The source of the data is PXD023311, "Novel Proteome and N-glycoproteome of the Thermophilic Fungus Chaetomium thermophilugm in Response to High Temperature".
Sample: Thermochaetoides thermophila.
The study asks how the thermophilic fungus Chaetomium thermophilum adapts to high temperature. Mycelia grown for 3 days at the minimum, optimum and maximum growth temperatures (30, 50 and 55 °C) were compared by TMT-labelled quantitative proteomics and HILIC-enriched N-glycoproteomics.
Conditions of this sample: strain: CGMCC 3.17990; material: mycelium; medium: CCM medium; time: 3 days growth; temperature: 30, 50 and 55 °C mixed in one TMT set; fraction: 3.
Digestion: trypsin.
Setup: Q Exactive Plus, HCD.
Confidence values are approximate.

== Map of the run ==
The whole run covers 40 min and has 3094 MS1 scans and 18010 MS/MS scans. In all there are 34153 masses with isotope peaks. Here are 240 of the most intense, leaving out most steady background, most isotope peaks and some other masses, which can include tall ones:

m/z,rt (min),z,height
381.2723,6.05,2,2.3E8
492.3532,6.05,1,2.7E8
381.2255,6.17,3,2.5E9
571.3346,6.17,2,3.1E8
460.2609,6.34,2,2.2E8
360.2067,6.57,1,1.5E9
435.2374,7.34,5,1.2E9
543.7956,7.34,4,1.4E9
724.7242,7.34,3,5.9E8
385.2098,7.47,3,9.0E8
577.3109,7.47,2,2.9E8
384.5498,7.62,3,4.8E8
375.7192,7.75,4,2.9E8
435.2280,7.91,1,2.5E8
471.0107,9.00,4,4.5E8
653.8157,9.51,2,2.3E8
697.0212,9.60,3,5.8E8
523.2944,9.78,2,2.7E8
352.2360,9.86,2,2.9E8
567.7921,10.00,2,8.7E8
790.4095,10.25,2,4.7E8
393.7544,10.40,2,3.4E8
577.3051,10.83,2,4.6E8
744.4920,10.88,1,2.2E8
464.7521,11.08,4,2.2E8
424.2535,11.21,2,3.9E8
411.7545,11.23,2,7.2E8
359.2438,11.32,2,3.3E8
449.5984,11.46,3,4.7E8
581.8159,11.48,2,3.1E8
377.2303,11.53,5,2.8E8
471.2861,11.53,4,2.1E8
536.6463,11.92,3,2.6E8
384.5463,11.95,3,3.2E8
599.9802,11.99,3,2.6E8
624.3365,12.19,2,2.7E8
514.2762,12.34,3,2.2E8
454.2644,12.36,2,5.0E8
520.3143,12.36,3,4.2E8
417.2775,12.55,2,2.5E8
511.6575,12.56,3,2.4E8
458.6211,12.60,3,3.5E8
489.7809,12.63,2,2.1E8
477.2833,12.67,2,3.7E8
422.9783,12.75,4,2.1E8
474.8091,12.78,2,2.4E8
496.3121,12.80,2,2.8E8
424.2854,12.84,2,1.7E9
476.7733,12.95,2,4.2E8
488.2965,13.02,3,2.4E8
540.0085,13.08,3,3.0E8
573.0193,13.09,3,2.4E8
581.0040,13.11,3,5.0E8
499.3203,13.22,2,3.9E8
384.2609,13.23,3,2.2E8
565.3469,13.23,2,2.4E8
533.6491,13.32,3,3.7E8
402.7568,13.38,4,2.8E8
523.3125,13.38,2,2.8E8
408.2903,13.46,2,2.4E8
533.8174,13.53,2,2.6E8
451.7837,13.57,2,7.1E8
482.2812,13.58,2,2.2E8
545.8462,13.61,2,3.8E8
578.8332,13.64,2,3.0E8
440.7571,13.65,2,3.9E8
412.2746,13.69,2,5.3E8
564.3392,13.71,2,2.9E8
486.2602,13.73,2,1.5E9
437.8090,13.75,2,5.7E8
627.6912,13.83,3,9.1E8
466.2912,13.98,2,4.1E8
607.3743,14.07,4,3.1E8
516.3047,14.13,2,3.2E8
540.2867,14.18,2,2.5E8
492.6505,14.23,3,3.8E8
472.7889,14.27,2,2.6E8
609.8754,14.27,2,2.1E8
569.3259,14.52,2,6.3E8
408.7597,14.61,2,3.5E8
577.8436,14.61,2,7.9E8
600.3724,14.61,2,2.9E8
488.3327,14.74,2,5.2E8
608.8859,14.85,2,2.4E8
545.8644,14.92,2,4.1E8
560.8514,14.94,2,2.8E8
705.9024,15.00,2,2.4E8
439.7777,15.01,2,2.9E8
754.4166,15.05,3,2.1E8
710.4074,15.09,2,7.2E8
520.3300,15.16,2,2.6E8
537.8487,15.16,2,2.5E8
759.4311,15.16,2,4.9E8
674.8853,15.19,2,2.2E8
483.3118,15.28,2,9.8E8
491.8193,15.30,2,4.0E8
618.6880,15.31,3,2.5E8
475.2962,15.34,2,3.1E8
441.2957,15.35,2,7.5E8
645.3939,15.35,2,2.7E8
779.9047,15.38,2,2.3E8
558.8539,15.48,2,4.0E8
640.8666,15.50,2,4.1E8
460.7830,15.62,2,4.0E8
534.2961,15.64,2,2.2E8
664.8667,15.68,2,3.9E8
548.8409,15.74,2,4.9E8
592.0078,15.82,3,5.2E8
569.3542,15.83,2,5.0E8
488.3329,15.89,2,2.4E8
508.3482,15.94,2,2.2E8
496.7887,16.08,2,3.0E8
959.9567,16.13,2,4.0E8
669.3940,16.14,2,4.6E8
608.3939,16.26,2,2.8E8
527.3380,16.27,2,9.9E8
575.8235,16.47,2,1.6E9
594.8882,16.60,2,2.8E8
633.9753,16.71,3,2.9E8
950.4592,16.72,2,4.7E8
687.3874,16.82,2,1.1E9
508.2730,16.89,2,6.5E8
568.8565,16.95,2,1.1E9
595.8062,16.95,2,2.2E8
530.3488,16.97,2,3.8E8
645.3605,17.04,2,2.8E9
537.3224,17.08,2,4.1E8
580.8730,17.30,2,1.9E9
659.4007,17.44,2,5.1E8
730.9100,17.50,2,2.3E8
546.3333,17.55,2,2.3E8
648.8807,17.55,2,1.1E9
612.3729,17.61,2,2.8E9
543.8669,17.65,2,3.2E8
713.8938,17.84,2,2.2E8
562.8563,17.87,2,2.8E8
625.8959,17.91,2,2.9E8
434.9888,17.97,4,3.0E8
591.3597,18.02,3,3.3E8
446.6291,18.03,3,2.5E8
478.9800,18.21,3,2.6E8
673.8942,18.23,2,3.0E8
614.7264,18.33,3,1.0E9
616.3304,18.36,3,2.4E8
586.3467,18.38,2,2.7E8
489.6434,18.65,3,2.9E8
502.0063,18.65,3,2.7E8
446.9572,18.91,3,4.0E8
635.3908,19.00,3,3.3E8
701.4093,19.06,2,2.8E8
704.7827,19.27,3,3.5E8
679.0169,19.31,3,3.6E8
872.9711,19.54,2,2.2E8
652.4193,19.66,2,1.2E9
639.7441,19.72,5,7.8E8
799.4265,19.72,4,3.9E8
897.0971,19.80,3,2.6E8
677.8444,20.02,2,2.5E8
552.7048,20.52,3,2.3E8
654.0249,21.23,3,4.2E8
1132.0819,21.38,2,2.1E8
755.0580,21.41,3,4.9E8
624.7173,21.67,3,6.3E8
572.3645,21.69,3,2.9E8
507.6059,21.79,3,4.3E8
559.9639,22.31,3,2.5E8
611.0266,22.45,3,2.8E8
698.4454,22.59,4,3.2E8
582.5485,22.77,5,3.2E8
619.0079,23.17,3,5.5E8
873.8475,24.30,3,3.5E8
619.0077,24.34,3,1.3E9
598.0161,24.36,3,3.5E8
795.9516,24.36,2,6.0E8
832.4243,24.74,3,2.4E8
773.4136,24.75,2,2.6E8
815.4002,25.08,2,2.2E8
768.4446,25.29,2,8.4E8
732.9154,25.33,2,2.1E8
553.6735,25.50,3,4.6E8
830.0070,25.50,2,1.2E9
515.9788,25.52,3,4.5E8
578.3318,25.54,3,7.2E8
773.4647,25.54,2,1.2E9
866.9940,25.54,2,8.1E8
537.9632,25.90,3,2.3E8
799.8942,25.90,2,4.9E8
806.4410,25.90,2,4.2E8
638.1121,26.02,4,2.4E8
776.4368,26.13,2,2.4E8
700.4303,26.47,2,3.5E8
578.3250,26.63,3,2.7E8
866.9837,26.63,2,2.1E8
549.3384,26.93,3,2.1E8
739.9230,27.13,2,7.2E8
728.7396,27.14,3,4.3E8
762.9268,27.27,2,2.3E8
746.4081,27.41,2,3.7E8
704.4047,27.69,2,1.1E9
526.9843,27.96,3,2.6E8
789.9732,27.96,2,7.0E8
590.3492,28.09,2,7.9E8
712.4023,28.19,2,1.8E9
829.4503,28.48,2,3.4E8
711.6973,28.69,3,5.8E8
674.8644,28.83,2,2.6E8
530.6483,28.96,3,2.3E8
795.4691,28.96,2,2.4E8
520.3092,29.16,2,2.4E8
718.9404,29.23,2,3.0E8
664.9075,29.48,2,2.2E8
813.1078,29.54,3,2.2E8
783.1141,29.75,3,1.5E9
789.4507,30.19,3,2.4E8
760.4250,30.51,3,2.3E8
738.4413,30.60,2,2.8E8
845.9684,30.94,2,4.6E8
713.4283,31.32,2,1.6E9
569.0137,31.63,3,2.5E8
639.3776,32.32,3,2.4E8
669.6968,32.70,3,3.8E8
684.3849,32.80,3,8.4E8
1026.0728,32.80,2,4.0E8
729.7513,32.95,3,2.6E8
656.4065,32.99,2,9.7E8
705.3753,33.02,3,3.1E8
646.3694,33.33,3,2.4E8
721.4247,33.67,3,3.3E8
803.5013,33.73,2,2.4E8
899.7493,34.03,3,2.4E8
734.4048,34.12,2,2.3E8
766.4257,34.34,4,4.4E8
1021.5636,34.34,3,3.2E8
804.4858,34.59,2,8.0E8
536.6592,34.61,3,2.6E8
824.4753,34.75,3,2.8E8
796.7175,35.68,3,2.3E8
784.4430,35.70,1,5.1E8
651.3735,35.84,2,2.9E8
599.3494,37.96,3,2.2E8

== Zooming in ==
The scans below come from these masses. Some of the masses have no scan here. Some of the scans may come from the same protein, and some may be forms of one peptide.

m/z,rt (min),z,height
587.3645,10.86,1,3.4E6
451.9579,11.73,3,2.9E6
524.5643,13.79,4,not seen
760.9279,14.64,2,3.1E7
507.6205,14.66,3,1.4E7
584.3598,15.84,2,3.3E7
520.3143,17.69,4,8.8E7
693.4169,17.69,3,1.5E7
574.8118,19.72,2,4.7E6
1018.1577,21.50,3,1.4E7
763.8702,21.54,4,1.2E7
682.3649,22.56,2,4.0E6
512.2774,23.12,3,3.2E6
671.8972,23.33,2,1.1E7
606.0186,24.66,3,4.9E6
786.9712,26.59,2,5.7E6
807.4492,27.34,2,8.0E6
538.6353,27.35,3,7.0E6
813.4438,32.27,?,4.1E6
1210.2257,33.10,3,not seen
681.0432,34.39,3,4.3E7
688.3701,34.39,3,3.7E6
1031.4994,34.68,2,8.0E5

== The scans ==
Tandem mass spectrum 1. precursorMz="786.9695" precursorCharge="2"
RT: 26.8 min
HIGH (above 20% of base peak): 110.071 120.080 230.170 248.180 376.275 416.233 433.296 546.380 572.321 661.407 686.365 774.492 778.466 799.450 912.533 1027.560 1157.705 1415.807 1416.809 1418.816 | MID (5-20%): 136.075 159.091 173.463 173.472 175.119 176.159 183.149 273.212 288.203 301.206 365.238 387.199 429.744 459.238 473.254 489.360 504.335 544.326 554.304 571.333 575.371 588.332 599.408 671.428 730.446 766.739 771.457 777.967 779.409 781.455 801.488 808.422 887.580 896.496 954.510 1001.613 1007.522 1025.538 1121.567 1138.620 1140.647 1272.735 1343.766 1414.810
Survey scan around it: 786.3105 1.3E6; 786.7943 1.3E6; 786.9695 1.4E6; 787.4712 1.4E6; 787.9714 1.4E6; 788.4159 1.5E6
Likeliest peptide: [TMT6plex]-ADGVNIIN[Deamidated]LGK[TMT6plex]
Assignment confidence: 0.99
Source protein: Small ribosomal subunit protein uS2 (RPS0, G0RYF9, Chaetomium thermophilum)
Fragment ions: 230.170 [whole tag], 546.380 [y3], 1027.560 [b8], 416.233 [b2], 376.275 [y1], 686.365 [b5], 661.407 [y4], 433.296 [y2], 774.492 [y5], 1157.705 [y9], 799.450 [b6], 572.321 [b4], 778.466 [prec-H2O²⁺ iso1], 912.533 [b7], 473.254 [b3], 1001.613 [y7], 777.967 [prec-H2O²⁺], 301.206 [b1], 544.326 [a4], 1140.647 [b9], 771.457 [a6], 1272.735 [y10], 887.580 [y6], 273.212 [a1]

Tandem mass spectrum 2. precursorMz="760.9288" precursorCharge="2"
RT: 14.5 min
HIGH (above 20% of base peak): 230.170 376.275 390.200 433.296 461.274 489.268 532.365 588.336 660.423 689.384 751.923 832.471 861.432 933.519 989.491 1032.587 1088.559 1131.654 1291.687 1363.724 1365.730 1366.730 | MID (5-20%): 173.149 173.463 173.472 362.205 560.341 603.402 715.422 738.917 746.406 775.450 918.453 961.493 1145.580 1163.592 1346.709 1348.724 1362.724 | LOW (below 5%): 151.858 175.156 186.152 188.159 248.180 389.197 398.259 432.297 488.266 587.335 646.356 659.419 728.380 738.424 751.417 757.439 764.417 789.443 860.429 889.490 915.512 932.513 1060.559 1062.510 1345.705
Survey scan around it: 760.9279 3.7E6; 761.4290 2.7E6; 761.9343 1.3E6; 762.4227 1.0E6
Likeliest peptide: [TMT6plex]-C[Carbamidomethyl]VVTGDGAVGK[TMT6plex]
Assignment confidence: 0.99
Source protein: GTPase rac-like protein (CTHT_0013050, G0S1B9, Chaetomium thermophilum)
Fragment ions: 660.423 [y5], 861.432 [b6], 588.336 [b3], 390.200 [b1], 933.519 [y8], 489.268 [b2], 230.170 [whole tag], 433.296 [y2], 1032.587 [y9], 832.471 [y7], 989.491 [b8], 689.384 [b4], 1131.654 [y10], 1088.559 [b9], 751.923 [prec-H2O²⁺], 461.274 [a2], 532.365 [y3], 376.275 [y1], 362.205 [a1], 775.450 [y6], 918.453 [b7], 746.406 [b5], 560.341 [a3], 1145.580 [b10], 961.493 [a8], 603.402 [y4], 757.439 [y6-H2O], 1060.559 [a9], 915.512 [y8-H2O]

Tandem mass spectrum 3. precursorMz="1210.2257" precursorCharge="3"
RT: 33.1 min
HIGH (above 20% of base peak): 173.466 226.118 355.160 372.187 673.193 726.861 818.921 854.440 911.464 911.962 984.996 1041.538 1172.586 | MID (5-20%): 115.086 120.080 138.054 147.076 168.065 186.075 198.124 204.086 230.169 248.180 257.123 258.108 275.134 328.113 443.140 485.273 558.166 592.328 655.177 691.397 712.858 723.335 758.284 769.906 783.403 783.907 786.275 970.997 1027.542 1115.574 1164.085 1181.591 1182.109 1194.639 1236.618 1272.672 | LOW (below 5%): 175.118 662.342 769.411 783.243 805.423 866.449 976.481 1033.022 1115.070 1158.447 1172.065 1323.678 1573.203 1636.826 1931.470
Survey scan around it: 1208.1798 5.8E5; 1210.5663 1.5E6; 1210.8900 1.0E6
Likeliest peptide: [TMT6plex]-FAC[Carbamidomethyl]DK[TMT6plex]NEELAANFLFDQPDDDDDLPQQ
Assignment confidence: 0.99
Source protein: UV excision repair protein RAD23 (CTHT_0025730, G0S673, Chaetomium thermophilum)
Fragment ions: 372.187 [y3], 226.118 [int. QP], 911.962 [b12²⁺ iso1], 911.464 [b12²⁺], 984.996 [b13²⁺], 818.921 [b10²⁺], 673.193 [int. PDDDDD], 854.440 [b11²⁺], 1041.538 [b14²⁺], 355.160 [y3-NH3], 726.861 [b8²⁺], 1172.586 [b16²⁺], 230.169 [whole tag], 783.907 [b9²⁺ iso1], 783.403 [b9²⁺], 198.124 [int. QP-CO], 257.123 [y2-H2O], 258.108 [y2-NH3], 1115.574 [b15²⁺ iso1], 723.335 [b4], 558.166 [int. PDDDD], 443.140 [int. PDDD], 275.134 [y2], 328.113 [int. PDD], 1236.618 [b17²⁺], 120.080 [immonium F], 485.273 [y4], 147.076 [y1], 1194.639 [b6], 662.342 [b7²⁺], 976.481 [b13-NH3²⁺], 1323.678 [b7], 1115.070 [b15²⁺], 1033.022 [b14-NH3²⁺], 1636.826 [b10]

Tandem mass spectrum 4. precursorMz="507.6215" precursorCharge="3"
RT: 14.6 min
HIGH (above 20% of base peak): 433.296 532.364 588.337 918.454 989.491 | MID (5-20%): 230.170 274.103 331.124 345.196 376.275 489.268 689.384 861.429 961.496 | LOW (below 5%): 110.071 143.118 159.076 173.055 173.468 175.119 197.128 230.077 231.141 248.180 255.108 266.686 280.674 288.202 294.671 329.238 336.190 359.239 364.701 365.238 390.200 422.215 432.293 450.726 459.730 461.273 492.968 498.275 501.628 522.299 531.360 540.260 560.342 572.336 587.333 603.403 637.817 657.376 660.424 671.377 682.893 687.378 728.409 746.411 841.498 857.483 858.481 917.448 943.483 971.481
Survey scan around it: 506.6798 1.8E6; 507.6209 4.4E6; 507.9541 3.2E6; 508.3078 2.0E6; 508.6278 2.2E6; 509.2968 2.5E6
Same neutral mass as scan 2, in a different charge state and at about the same time. The peaks in common include that scan's b6, b7, b8, y1, y2, y3, y4 and y5.
Likeliest peptide: [TMT6plex]-C[Carbamidomethyl]VVTGDGAVGK[TMT6plex]
Assignment confidence: 0.99
Source protein: GTPase rac-like protein (CTHT_0013050, G0S1B9, Chaetomium thermophilum)
Fragment ions: 433.296 [y2], 588.337 [b3], 918.454 [b7], 532.364 [y3], 989.491 [b8], 489.268 [b2], 689.384 [b4], 376.275 [y1], 861.429 [b6], 230.170 [whole tag], 274.103 [int. TGD], 961.496 [a8], 331.124 [int. TGDG], 390.200 [b1], 230.077 [int. GDG], 266.686 [y3²⁺], 971.481 [b8-H2O], 173.055 [int. GD], 746.411 [b5], 461.273 [a2], 660.424 [y5], 603.403 [y4], 671.377 [b4-H2O], 560.342 [a3], 159.076 [int. TG]

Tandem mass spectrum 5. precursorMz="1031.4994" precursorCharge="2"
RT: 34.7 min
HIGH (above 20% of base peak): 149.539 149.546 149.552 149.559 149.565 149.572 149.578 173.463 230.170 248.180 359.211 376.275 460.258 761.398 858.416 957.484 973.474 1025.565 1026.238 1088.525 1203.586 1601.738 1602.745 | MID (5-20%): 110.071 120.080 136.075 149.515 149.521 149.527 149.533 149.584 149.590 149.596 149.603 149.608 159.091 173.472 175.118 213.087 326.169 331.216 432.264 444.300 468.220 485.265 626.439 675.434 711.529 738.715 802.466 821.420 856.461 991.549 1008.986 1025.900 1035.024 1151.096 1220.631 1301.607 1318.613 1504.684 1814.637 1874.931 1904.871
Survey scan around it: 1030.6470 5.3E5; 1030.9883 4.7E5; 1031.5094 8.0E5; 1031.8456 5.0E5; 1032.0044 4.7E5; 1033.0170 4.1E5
Likeliest peptide: [TMT6plex]-ETPWDVMPDLYFYR selected as M+1
Assignment confidence: 0.99
Source protein: Small ribosomal subunit protein uS2 (RPS0, G0RYF9, Chaetomium thermophilum)
Fragment ions: 761.398 [y5], 858.416 [b5], 359.211 [b1], 230.170 [whole tag], 460.258 [b2], 1203.586 [y9], 1088.525 [b7], 973.474 [y7], 1602.745 [y12 iso1], 957.484 [b6], 1601.738 [y12], 175.118 [y1], 331.216 [a1], 120.080 [immonium F], 432.264 [a2], 136.075 [immonium Y], 159.091 [immonium W], 326.169 [int. PDL], 1504.684 [y11], 1318.613 [y10], 468.220 [y3-NH3]

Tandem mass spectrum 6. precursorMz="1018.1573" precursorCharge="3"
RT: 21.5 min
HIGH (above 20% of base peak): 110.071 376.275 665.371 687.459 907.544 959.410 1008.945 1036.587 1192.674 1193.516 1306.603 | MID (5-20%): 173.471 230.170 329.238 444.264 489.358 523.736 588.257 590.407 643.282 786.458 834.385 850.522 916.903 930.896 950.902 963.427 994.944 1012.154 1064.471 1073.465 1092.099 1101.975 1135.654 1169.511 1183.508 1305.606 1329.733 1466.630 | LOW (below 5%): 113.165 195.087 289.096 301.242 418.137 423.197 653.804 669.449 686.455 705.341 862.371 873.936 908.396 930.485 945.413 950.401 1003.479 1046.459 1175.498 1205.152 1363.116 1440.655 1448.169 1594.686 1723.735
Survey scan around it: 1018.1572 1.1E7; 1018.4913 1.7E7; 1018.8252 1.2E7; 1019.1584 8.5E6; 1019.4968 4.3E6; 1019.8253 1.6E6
Likeliest peptide: [TMT6plex]-VDC[Carbamidomethyl]TEETELC[Carbamidomethyl]QEHGVEGYPTLK[TMT6plex]
Assignment confidence: 0.99
Source protein: Protein disulfide-isomerase (CTHT_0067360, G0SGS2, Chaetomium thermophilum)
Fragment ions: 687.459 [y4], 1192.674 [y9], 907.544 [y6], 959.410 [b14²⁺], 1036.587 [y7], 1193.516 [b8], 1008.945 [b15²⁺], 376.275 [y1], 1306.603 [b9], 665.371 [y10²⁺], 110.071 [immonium H], 1073.465 [b16²⁺], 444.264 [b2], 230.170 [whole tag], 963.427 [b6], 930.896 [b13²⁺], 1183.508 [b18²⁺], 1012.154 [prec-H2O³⁺], 850.522 [y5], 1101.975 [b17²⁺], 1135.654 [y8], 834.385 [b5], 1064.471 [b7], 329.238 [b1], 1329.733 [y10], 489.358 [y2], 1466.630 [b10], 950.902 [b14-NH3²⁺], 590.407 [y3], 195.087 [int. HG], 1175.498 [b8-H2O], 930.485 [y14²⁺], 301.242 [a1], 289.096 [int. C[Carbamidomethyl]Q], 418.137 [int. C[Carbamidomethyl]QE], 705.341 [b4], 423.197 [int. EHGV], 1723.735 [b12], 945.413 [b6-H2O], 873.936 [y13²⁺], 1046.459 [b7-H2O], 1594.686 [b11], 950.401 [b14-H2O²⁺], 669.449 [y4-H2O]

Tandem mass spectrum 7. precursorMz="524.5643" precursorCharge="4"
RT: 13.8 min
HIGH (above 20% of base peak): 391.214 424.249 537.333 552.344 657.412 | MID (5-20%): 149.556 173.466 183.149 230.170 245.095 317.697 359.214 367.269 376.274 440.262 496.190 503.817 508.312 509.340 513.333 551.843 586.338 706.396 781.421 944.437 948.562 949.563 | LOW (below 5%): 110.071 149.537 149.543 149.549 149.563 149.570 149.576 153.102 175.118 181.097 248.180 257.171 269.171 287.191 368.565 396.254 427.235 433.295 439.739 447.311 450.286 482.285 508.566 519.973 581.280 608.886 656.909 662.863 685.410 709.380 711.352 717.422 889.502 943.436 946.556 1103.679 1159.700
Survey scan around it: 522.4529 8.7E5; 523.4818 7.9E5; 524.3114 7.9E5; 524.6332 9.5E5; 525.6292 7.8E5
Likeliest peptide: [TMT6plex]-GHIPM[Oxidation]PLPGTDK[TMT6plex]K[TMT6plex] selected as M+1
Assignment confidence: 0.99
Source protein: Carboxypeptidase (CTHT_0061740, G0SFE3, Chaetomium thermophilum)
Fragment ions: 552.344 [y6²⁺], 537.333 [b3], 657.412 [y8²⁺], 391.214 [b5²⁺], 424.249 [b2], 376.274 [y1], 245.095 [int. PM[Oxidation]], 230.170 [whole tag], 367.269 [y2²⁺], 317.697 [b4²⁺], 509.340 [a3], 503.817 [y5²⁺], 508.312 [prec-CH4SO⁴⁺], 781.421 [b5], 608.886 [y7²⁺], 368.565 [y6³⁺], 396.254 [a2], 508.566 [prec-CH4SO⁴⁺ iso1], 110.071 [immonium H], 1103.679 [y6], 717.422 [b5-CH4SO], 269.171 [b3²⁺], 439.739 [b6²⁺], 287.191 [b1], 519.973 [y10³⁺]

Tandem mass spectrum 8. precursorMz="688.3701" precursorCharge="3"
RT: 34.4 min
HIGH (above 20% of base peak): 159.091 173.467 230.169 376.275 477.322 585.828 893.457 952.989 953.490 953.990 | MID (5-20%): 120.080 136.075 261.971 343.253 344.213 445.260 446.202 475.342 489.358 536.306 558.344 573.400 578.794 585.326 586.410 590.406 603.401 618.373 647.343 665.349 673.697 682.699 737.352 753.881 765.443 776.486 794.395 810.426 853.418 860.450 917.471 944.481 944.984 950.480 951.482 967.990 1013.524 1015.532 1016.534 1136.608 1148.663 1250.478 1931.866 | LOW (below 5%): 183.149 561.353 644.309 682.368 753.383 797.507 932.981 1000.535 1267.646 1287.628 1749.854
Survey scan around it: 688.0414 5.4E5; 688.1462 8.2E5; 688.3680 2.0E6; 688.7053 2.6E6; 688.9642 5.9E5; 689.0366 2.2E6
Likeliest peptide: no peptide assigned

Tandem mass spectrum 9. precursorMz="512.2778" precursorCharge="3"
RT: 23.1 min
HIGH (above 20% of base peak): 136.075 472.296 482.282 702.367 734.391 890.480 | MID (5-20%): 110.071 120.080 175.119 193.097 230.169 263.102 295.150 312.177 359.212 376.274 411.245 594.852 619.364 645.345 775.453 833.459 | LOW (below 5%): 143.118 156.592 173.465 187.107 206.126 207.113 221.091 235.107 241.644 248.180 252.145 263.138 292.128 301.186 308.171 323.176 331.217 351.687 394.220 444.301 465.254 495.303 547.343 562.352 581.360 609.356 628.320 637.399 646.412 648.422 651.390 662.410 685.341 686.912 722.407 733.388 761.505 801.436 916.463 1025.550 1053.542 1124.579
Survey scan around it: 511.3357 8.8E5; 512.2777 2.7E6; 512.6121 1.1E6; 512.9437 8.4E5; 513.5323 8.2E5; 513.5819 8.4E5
Likeliest peptide: [TMT6plex]-EIFDVGYAVHR
Assignment confidence: 0.99
Source protein: Serine/threonine-protein kinase-like protein (CTHT_0055480, G0SC09, Chaetomium thermophilum)
Fragment ions: 734.391 [b4], 702.367 [y6], 482.282 [y4], 136.075 [immonium Y], 472.296 [b2], 890.480 [b6], 645.345 [y5], 411.245 [y3], 120.080 [immonium F], 175.119 [y1], 619.364 [b3], 359.212 [b1], 312.177 [y2], 193.097 [int. GY-CO], 833.459 [b5], 263.102 [int. FD], 295.150 [y2-NH3], 110.071 [immonium H], 230.169 [whole tag], 801.436 [y7], 916.463 [y8], 444.301 [a2], 323.176 [y5²⁺], 241.644 [y4²⁺], 292.128 [int. GYA], 685.341 [y6-NH3], 351.687 [y6²⁺], 221.091 [int. GY], 331.217 [a1], 1053.542 [b7], 465.254 [y4-NH3], 235.107 [int. YA], 206.126 [y3²⁺], 207.113 [int. YA-CO], 156.592 [y2²⁺], 628.320 [y5-NH3], 394.220 [y3-NH3], 1124.579 [b8], 308.171 [int. AVH], 1025.550 [a7]

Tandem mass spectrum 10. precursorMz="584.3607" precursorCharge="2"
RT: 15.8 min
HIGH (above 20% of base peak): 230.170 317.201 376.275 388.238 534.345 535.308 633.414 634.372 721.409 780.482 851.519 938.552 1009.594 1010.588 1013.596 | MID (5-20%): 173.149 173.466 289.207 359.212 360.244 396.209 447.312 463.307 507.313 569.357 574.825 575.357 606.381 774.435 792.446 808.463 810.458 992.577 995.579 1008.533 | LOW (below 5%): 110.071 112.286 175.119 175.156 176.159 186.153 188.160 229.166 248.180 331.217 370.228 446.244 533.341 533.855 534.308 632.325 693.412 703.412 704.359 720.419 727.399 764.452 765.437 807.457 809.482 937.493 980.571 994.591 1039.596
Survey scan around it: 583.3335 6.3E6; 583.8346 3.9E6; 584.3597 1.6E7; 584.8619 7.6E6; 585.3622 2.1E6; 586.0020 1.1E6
Likeliest peptide: [TMT6plex]-SAFVSAK[TMT6plex]
Assignment confidence: 0.99
Source protein: Mitochondrial import inner membrane translocase subunit tim23 (CTHT_0024480, G0S5E1, Chaetomium thermophilum)
Fragment ions: 230.170 [whole tag], 534.345 [y3], 535.308 [b3], 634.372 [b4], 633.414 [y4], 376.275 [y1], 780.482 [y5], 388.238 [b2], 317.201 [b1], 851.519 [y6], 721.409 [b5], 575.357 [prec-H2O²⁺], 447.312 [y2], 792.446 [b6], 507.313 [a3], 360.244 [a2], 289.207 [a1], 606.381 [a4], 774.435 [b6-H2O], 764.452 [a6], 370.228 [b2-H2O], 693.412 [a5]

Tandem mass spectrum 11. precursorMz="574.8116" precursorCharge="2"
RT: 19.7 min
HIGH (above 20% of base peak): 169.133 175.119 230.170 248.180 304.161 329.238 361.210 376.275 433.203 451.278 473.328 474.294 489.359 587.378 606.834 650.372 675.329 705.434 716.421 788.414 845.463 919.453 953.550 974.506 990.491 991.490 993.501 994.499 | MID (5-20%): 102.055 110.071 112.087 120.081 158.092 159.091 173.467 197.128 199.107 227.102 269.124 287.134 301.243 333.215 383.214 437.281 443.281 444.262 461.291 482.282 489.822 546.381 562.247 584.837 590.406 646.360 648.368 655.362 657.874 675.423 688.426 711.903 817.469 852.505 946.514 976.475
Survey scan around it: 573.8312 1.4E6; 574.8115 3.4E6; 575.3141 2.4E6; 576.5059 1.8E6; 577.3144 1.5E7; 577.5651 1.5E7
Likeliest peptide: [TMT6plex]-MLLEEER
Assignment confidence: 0.99
Source protein: Rhomboid family membrane protein (CTHT_0066470, G0SGI7, Chaetomium thermophilum)
Fragment ions: 304.161 [y2], 845.463 [b5], 175.119 [y1], 716.421 [b4], 230.170 [whole tag], 587.378 [b3], 474.294 [b2], 361.210 [b1], 788.414 [y6], 974.506 [b6], 433.203 [y3], 675.329 [y5], 817.469 [a5], 158.092 [y1-NH3], 333.215 [a1], 102.055 [immonium E], 688.426 [a4], 946.514 [a6], 112.087 [immonium R-NH3], 562.247 [y4], 287.134 [y2-NH3]

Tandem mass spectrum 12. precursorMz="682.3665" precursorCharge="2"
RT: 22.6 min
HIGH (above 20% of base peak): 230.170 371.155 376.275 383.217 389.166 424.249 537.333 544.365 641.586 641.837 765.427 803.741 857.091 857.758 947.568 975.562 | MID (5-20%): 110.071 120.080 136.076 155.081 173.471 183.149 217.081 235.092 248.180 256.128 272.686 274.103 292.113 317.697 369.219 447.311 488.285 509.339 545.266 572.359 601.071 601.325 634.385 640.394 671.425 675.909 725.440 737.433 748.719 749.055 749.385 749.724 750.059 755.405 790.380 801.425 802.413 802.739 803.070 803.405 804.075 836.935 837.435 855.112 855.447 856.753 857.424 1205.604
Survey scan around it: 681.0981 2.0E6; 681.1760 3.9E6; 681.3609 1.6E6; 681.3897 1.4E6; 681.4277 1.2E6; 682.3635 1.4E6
Likeliest peptide: [TMT6plex]-GHIPMPLPGTD
Assignment confidence: 0.99
Source protein: Carboxypeptidase (CTHT_0061740, G0SFE3, Chaetomium thermophilum)
Fragment ions: 537.333 [b3], 389.166 [y4], 765.427 [b5], 424.249 [b2], 230.170 [whole tag], 975.562 [b7], 371.155 [y4-H2O], 383.217 [b5²⁺], 947.568 [a7], 256.128 [int. PGT], 509.339 [a3], 235.092 [y2], 737.433 [a5], 274.103 [y3-H2O], 110.071 [immonium H], 217.081 [y2-H2O], 292.113 [y3], 634.385 [b4], 488.285 [b7²⁺]

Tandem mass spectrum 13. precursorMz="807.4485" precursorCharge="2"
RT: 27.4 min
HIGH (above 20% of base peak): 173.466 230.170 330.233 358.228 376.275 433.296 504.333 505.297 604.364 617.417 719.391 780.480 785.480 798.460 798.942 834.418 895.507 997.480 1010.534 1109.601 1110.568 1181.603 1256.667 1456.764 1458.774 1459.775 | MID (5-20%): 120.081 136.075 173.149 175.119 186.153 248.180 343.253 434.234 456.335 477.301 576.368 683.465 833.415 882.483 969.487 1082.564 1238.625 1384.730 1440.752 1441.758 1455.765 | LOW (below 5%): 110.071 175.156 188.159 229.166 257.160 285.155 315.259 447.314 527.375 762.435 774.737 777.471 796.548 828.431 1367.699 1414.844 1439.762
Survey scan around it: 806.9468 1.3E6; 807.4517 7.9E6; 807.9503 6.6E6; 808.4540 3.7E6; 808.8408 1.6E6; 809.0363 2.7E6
Likeliest peptide: [TMT6plex]-QFVDDYLAGK[TMT6plex]
Assignment confidence: 0.99
Source protein: Protein disulfide-isomerase (CTHT_0067360, G0SGS2, Chaetomium thermophilum)
Fragment ions: 834.418 [b5], 230.170 [whole tag], 780.480 [y5], 358.228 [b1], 719.391 [b4], 504.333 [y3], 895.507 [y6], 433.296 [y2], 505.297 [b2], 1010.534 [y7], 1110.568 [b7], 1256.667 [y9], 997.480 [b6], 798.942 [prec-NH3²⁺], 1109.601 [y8], 604.364 [b3], 376.275 [y1], 617.417 [y4], 1181.603 [b8], 330.233 [a1], 477.301 [a2], 1238.625 [b9], 576.368 [a3], 969.487 [a6], 120.081 [immonium F], 1082.564 [a7], 136.075 [immonium Y]

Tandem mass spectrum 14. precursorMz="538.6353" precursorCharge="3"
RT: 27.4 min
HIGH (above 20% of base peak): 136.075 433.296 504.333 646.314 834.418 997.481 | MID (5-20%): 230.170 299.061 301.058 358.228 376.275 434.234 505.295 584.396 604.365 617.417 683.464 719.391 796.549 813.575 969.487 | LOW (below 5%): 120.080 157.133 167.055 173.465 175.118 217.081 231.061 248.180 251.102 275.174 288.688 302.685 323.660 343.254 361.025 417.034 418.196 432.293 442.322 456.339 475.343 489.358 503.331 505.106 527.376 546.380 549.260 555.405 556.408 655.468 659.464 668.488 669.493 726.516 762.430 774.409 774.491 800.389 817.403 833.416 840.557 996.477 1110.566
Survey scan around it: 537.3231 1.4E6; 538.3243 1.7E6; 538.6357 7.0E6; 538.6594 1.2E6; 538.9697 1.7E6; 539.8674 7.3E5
The same neutral mass as scan 13, at another charge and at about the same time. Shared peaks include that scan's b4, b5, b6, b7, y1, y2, y3 and y4.
Likeliest peptide: [TMT6plex]-QFVDDYLAGK[TMT6plex]
Assignment confidence: 0.99
Source protein: Protein disulfide-isomerase (CTHT_0067360, G0SGS2, Chaetomium thermophilum)
Fragment ions: 834.418 [b5], 504.333 [y3], 433.296 [y2], 997.481 [b6], 136.075 [immonium Y], 505.295 [b2], 617.417 [y4], 376.275 [y1], 604.365 [b3], 719.391 [b4], 969.487 [a6], 230.170 [whole tag], 358.228 [b1], 120.080 [immonium F], 231.061 [int. DD], 1110.566 [b7]

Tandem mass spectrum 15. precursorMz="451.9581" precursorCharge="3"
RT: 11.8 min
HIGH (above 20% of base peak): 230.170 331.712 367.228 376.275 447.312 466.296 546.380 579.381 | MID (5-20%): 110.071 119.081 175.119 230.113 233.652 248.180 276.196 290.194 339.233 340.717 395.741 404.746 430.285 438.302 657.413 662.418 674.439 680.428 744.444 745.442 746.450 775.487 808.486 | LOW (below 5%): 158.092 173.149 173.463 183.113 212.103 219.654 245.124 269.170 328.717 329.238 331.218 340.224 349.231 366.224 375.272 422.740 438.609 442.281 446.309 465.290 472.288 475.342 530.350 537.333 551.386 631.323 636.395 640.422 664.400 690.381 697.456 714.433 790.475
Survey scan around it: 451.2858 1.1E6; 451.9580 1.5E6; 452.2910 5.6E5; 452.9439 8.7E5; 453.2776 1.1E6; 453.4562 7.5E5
Likeliest peptide: [TMT6plex]-HVITQVAK[TMT6plex]
Assignment confidence: 0.99
Source protein: Serine/threonine-protein kinase-like protein (CTHT_0055480, G0SC09, Chaetomium thermophilum)
Fragment ions: 447.312 [y2], 466.296 [b2], 367.228 [b1], 546.380 [y3], 376.275 [y1], 579.381 [b3], 230.170 [whole tag], 331.712 [b4-H2O²⁺], 662.418 [b4-H2O], 657.413 [y4-NH3], 680.428 [b4], 110.071 [immonium H], 230.113 [int. TQ], 674.439 [y4], 430.285 [y2-NH3], 808.486 [b5], 233.652 [b2²⁺], 775.487 [y5], 290.194 [b3²⁺], 438.302 [a2], 404.746 [b5²⁺], 395.741 [b5-H2O²⁺], 339.233 [a1], 340.717 [b4²⁺], 790.475 [b5-H2O], 551.386 [a3], 212.103 [int. TQ-H2O]

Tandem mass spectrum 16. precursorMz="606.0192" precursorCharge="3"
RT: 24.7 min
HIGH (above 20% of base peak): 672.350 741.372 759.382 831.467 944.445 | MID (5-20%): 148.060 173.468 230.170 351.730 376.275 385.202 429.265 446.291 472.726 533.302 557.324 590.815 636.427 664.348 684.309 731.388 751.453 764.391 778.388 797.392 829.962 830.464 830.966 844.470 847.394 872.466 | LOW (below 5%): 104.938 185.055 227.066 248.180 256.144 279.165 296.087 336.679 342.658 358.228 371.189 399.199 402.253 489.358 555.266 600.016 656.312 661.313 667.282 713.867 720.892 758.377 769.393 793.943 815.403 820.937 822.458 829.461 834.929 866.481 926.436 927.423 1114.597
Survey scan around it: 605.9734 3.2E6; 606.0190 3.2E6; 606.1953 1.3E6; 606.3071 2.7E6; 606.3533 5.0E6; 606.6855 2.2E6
Likeliest peptide: [TMT6plex]-K[TMT6plex]DTFDDFIK[TMT6plex]
Assignment confidence: 0.90
Source protein: Protein disulfide-isomerase (CTHT_0067360, G0SGS2, Chaetomium thermophilum)
Fragment ions: 590.815 [b6²⁺], 351.730 [b2²⁺], 533.302 [b5²⁺], 376.275 [y1], 636.427 [y3], 230.170 [whole tag], 751.453 [y4], 664.348 [b7²⁺], 600.016 [prec-H2O³⁺], 1114.597 [y7], 489.358 [y2], 720.892 [b8²⁺], 866.481 [y5], 402.253 [b3²⁺]
Further peaks fit a co-eluting peptide: [TMT6plex]-AGAQDSIPWRDELE, 3+, precursor 605.97. Ions: 148.060 [y1], 358.228 [b2], 429.265 [b3], 557.324 [b4], 661.313 [y5], 672.350 [b5], 759.382 [b6], 847.394 [y6], 872.466 [b7], 944.445 [y7]

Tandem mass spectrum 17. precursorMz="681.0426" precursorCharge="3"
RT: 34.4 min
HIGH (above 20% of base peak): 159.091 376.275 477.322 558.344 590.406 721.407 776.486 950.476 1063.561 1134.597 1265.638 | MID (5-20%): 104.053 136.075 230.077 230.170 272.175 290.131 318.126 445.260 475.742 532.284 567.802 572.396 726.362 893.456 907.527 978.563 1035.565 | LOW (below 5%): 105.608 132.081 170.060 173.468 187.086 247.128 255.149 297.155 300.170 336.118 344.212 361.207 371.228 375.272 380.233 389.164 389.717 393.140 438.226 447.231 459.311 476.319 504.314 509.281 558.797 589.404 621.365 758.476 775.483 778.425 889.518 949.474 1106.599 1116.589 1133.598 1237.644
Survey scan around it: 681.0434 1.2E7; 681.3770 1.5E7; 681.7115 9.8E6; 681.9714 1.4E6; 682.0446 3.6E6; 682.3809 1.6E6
Likeliest peptide: [TMT6plex]-NTLYGDGLAMWLTK[TMT6plex]
Assignment confidence: 0.99
Source protein: L-type lectin-like domain-containing protein (CTHT_0023750, G0S517, Chaetomium thermophilum)
Fragment ions: 477.322 [y2], 950.476 [b7], 590.406 [y3], 159.091 [immonium W], 776.486 [y4], 1134.597 [b9], 376.275 [y1], 558.344 [b3], 1265.638 [b10], 1063.561 [b8], 721.407 [b4], 893.456 [b6], 907.527 [y5], 230.170 [whole tag], 978.563 [y6], 104.053 [immonium M], 1035.565 [a8], 290.131 [int. MW-CO], 318.126 [int. MW], 272.175 [int. WL-CO], 445.260 [b2], 136.075 [immonium Y], 230.077 [int. GDG], 572.396 [y3-H2O], 778.425 [b5], 393.140 [int. YGDG], 758.476 [y4-H2O], 336.118 [int. YGD], 380.233 [y4-NH3²⁺], 459.311 [y2-H2O], 344.212 [b1], 1106.599 [a9], 1237.644 [a10], 300.170 [int. WL], 389.164 [int. AMW], 1116.589 [b9-H2O], 889.518 [y5-H2O]

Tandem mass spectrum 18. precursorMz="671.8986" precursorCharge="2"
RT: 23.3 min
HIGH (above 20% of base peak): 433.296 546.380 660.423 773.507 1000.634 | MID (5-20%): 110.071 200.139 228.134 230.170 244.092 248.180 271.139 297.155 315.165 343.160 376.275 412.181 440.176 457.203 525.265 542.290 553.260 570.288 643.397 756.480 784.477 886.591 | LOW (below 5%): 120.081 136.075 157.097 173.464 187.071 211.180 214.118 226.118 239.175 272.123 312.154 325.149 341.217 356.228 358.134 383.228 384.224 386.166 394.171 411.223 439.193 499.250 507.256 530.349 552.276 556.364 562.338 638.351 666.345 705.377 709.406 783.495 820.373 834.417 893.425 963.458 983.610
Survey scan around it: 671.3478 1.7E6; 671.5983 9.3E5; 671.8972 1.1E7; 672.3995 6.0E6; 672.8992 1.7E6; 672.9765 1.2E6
Relative to scan 1, the neutral mass is about 230.14 Da lighter. Shared peaks include scan 1's y1, y2 and y3.
Likeliest peptide: ADGVNIINLGK[TMT6plex]
Assignment confidence: 0.99
Source protein: Small ribosomal subunit protein uS2 (RPS0, G0RYF9, Chaetomium thermophilum)
Fragment ions: 660.423 [y4], 773.507 [y5], 433.296 [y2], 546.380 [y3], 1000.634 [y7], 244.092 [b3], 886.591 [y6], 376.275 [y1], 570.288 [b6], 230.170 [whole tag], 228.134 [int. NI], 457.203 [b5], 315.165 [a4], 200.139 [int. NI-CO], 440.176 [b5-NH3], 271.139 [int. GVN], 643.397 [y4-NH3], 542.290 [a6], 343.160 [b4], 553.260 [b6-NH3], 756.480 [y5-NH3], 384.224 [int. GVNI], 341.217 [int. NII], 272.123 [int. DGV], 386.166 [int. DGVN], 187.071 [b2], 325.149 [b4-H2O], 552.276 [b6-H2O], 157.097 [int. GV], 983.610 [y7-NH3], 214.118 [int. VN], 439.193 [b5-H2O], 666.345 [b7-NH3]

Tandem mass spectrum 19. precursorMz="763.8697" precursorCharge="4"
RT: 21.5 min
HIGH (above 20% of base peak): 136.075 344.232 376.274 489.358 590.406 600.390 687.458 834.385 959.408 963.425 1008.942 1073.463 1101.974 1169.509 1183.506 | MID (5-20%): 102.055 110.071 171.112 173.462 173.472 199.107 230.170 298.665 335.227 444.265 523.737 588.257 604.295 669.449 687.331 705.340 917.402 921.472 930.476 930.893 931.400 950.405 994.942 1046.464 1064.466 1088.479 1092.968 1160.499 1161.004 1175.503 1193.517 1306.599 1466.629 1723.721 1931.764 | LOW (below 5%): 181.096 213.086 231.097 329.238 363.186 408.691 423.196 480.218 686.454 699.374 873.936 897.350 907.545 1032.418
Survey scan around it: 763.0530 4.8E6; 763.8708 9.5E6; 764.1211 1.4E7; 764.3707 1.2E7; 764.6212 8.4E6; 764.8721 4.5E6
Same neutral mass as scan 6, in a different charge state and at about the same time. Shared peaks include that scan's b18²⁺, y1, y2, y3, y4, y6, y13²⁺ and y14²⁺.
Likeliest peptide: [TMT6plex]-VDC[Carbamidomethyl]TEETELC[Carbamidomethyl]QEHGVEGYPTLK[TMT6plex]
Assignment confidence: 0.99
Source protein: Protein disulfide-isomerase (CTHT_0067360, G0SGS2, Chaetomium thermophilum)
Fragment ions: 687.458 [y4], 1101.974 [b17²⁺], 489.358 [y2], 590.406 [y3], 376.274 [y1], 136.075 [immonium Y], 344.232 [y4²⁺], 959.408 [b14²⁺], 834.385 [b5], 1183.506 [b18²⁺], 1073.463 [b16²⁺], 963.425 [b6], 1008.942 [b15²⁺], 1193.517 [b8], 669.449 [y4-H2O], 931.400 [b13²⁺ iso1], 444.265 [b2], 705.340 [b4], 1306.599 [b9], 171.112 [int. PT-CO], 930.893 [b13²⁺], 1064.466 [b7], 199.107 [int. PT], 230.170 [whole tag], 604.295 [b3], 110.071 [immonium H], 335.227 [y4-H2O²⁺], 1723.721 [b12], 1175.503 [b8-H2O], 950.405 [b14-H2O²⁺], 1046.464 [b7-H2O], 1092.968 [b17-H2O²⁺], 102.055 [immonium E], 930.476 [y14²⁺], 687.331 [b4-H2O], 921.472 [y14-H2O²⁺], 1466.629 [b10], 873.936 [y13²⁺], 213.086 [int. TE-H2O], 181.096 [int. PT-H2O], 231.097 [int. TE], 907.545 [y6], 329.238 [b1], 423.196 [int. EHGV]

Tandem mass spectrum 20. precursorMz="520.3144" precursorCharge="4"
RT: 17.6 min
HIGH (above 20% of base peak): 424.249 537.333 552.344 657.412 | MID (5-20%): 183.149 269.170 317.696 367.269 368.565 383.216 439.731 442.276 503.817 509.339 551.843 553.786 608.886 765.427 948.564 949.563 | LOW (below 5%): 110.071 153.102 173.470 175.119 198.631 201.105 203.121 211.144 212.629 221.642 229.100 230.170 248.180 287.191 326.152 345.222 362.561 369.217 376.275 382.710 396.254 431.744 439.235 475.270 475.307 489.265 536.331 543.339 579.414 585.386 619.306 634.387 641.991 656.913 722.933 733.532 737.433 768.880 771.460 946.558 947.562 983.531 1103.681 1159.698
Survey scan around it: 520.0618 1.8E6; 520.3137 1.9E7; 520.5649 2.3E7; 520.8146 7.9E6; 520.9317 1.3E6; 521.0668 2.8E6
Compared with scan 12, this peptide measures about 714.51 Da heavier. Recurring here: scan 12's b2, b3, b4, b5 and b5²⁺. Moved by the same mass: scan 12's y4 to 1103.681 (y6 here).
Likeliest peptide: [TMT6plex]-GHIPMPLPGTDK[TMT6plex]K[TMT6plex]
Assignment confidence: 0.99
Source protein: Carboxypeptidase (CTHT_0061740, G0SFE3, Chaetomium thermophilum)
Fragment ions: 552.344 [y6²⁺], 537.333 [b3], 657.412 [y8²⁺], 424.249 [b2], 383.216 [b5²⁺], 765.427 [b5], 317.696 [b4²⁺], 183.149 [int. IP-CO], 503.817 [y5²⁺], 368.565 [y6³⁺], 367.269 [y2²⁺], 608.886 [y7²⁺], 509.339 [a3], 269.170 [b3²⁺], 201.105 [int. PM-CO], 229.100 [int. PM], 1103.681 [y6], 396.254 [a2], 211.144 [int. IP], 230.170 [whole tag], 376.275 [y1], 110.071 [immonium H], 737.433 [a5], 475.307 [y4²⁺], 722.933 [y9²⁺], 771.460 [y10²⁺], 287.191 [b1], 431.744 [b6²⁺], 543.339 [y6-H2O²⁺], 634.387 [b4], 733.532 [y2], 212.629 [b2²⁺], 439.235 [int. IPMP], 326.152 [int. PMP]

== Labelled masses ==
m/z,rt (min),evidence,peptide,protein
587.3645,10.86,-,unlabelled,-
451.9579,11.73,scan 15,[TMT6plex]-HVITQVAK[TMT6plex],Serine/threonine-protein kinase-like protein (G0SC09)
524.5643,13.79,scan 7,[TMT6plex]-GHIPM[Oxidation]PLPGTDK[TMT6plex]K[TMT6plex] selected as M+1,Carboxypeptidase (G0SFE3)
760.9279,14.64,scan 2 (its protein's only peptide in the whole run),[TMT6plex]-C[Carbamidomethyl]VVTGDGAVGK[TMT6plex],GTPase rac-like protein (G0S1B9) (rests on one peptide)
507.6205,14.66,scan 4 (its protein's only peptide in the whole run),[TMT6plex]-C[Carbamidomethyl]VVTGDGAVGK[TMT6plex],GTPase rac-like protein (G0S1B9) (rests on one peptide)
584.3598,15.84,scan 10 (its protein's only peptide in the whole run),[TMT6plex]-SAFVSAK[TMT6plex],Mitochondrial import inner membrane translocase subunit tim23 (G0S5E1) (rests on one peptide)
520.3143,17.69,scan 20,[TMT6plex]-GHIPMPLPGTDK[TMT6plex]K[TMT6plex],Carboxypeptidase (G0SFE3)
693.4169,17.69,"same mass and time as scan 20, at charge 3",[TMT6plex]-GHIPMPLPGTDK[TMT6plex]K[TMT6plex],Carboxypeptidase (G0SFE3)
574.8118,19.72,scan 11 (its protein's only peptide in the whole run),[TMT6plex]-MLLEEER,Rhomboid family membrane protein (G0SGI7) (rests on one peptide)
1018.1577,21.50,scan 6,[TMT6plex]-VDC[Carbamidomethyl]TEETELC[Carbamidomethyl]QEHGVEGYPTLK[TMT6plex],Protein disulfide-isomerase (G0SGS2)
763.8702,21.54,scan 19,[TMT6plex]-VDC[Carbamidomethyl]TEETELC[Carbamidomethyl]QEHGVEGYPTLK[TMT6plex],Protein disulfide-isomerase (G0SGS2)
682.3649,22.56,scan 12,[TMT6plex]-GHIPMPLPGTD,Carboxypeptidase (G0SFE3)
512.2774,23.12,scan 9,[TMT6plex]-EIFDVGYAVHR,Serine/threonine-protein kinase-like protein (G0SC09)
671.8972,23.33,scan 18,ADGVNIINLGK[TMT6plex],RPS0
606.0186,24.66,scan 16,[TMT6plex]-K[TMT6plex]DTFDDFIK[TMT6plex],Protein disulfide-isomerase (G0SGS2)
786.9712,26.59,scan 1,[TMT6plex]-ADGVNIIN[Deamidated]LGK[TMT6plex],RPS0
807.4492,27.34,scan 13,[TMT6plex]-QFVDDYLAGK[TMT6plex],Protein disulfide-isomerase (G0SGS2)
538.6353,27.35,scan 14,[TMT6plex]-QFVDDYLAGK[TMT6plex],Protein disulfide-isomerase (G0SGS2)
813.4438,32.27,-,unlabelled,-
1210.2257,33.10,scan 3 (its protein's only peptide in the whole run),[TMT6plex]-FAC[Carbamidomethyl]DK[TMT6plex]NEELAANFLFDQPDDDDDLPQQ,UV excision repair protein RAD23 (G0S673) (rests on one peptide)
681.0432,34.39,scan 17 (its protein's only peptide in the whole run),[TMT6plex]-NTLYGDGLAMWLTK[TMT6plex],L-type lectin-like domain-containing protein (G0S517) (rests on one peptide)
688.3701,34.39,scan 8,unlabelled,-
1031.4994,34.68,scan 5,[TMT6plex]-ETPWDVMPDLYFYR selected as M+1,RPS0

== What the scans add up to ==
- Scans 1, 5 and 18: 2 peptides of Small ribosomal subunit protein uS2 (RPS0, G0RYF9, Chaetomium thermophilum). These scans cover residues 45-55 and 195-208 of its 285 residues.
- Scans 6, 13, 14, 16 and 19: 3 peptides of Protein disulfide-isomerase (CTHT_0067360, G0SGS2, Chaetomium thermophilum). These scans cover residues 28-36, 77-98 and 330-339 of its 519 residues.
- Scans 7, 12 and 20: 2 peptides of Carboxypeptidase (CTHT_0061740, G0SFE3, Chaetomium thermophilum). These scans cover residues 304-316 of its 578 residues.
- Scans 9 and 15: 2 peptides of Serine/threonine-protein kinase-like protein (CTHT_0055480, G0SC09, Chaetomium thermophilum). These scans cover residues 201-208 and 434-444 of its 583 residues.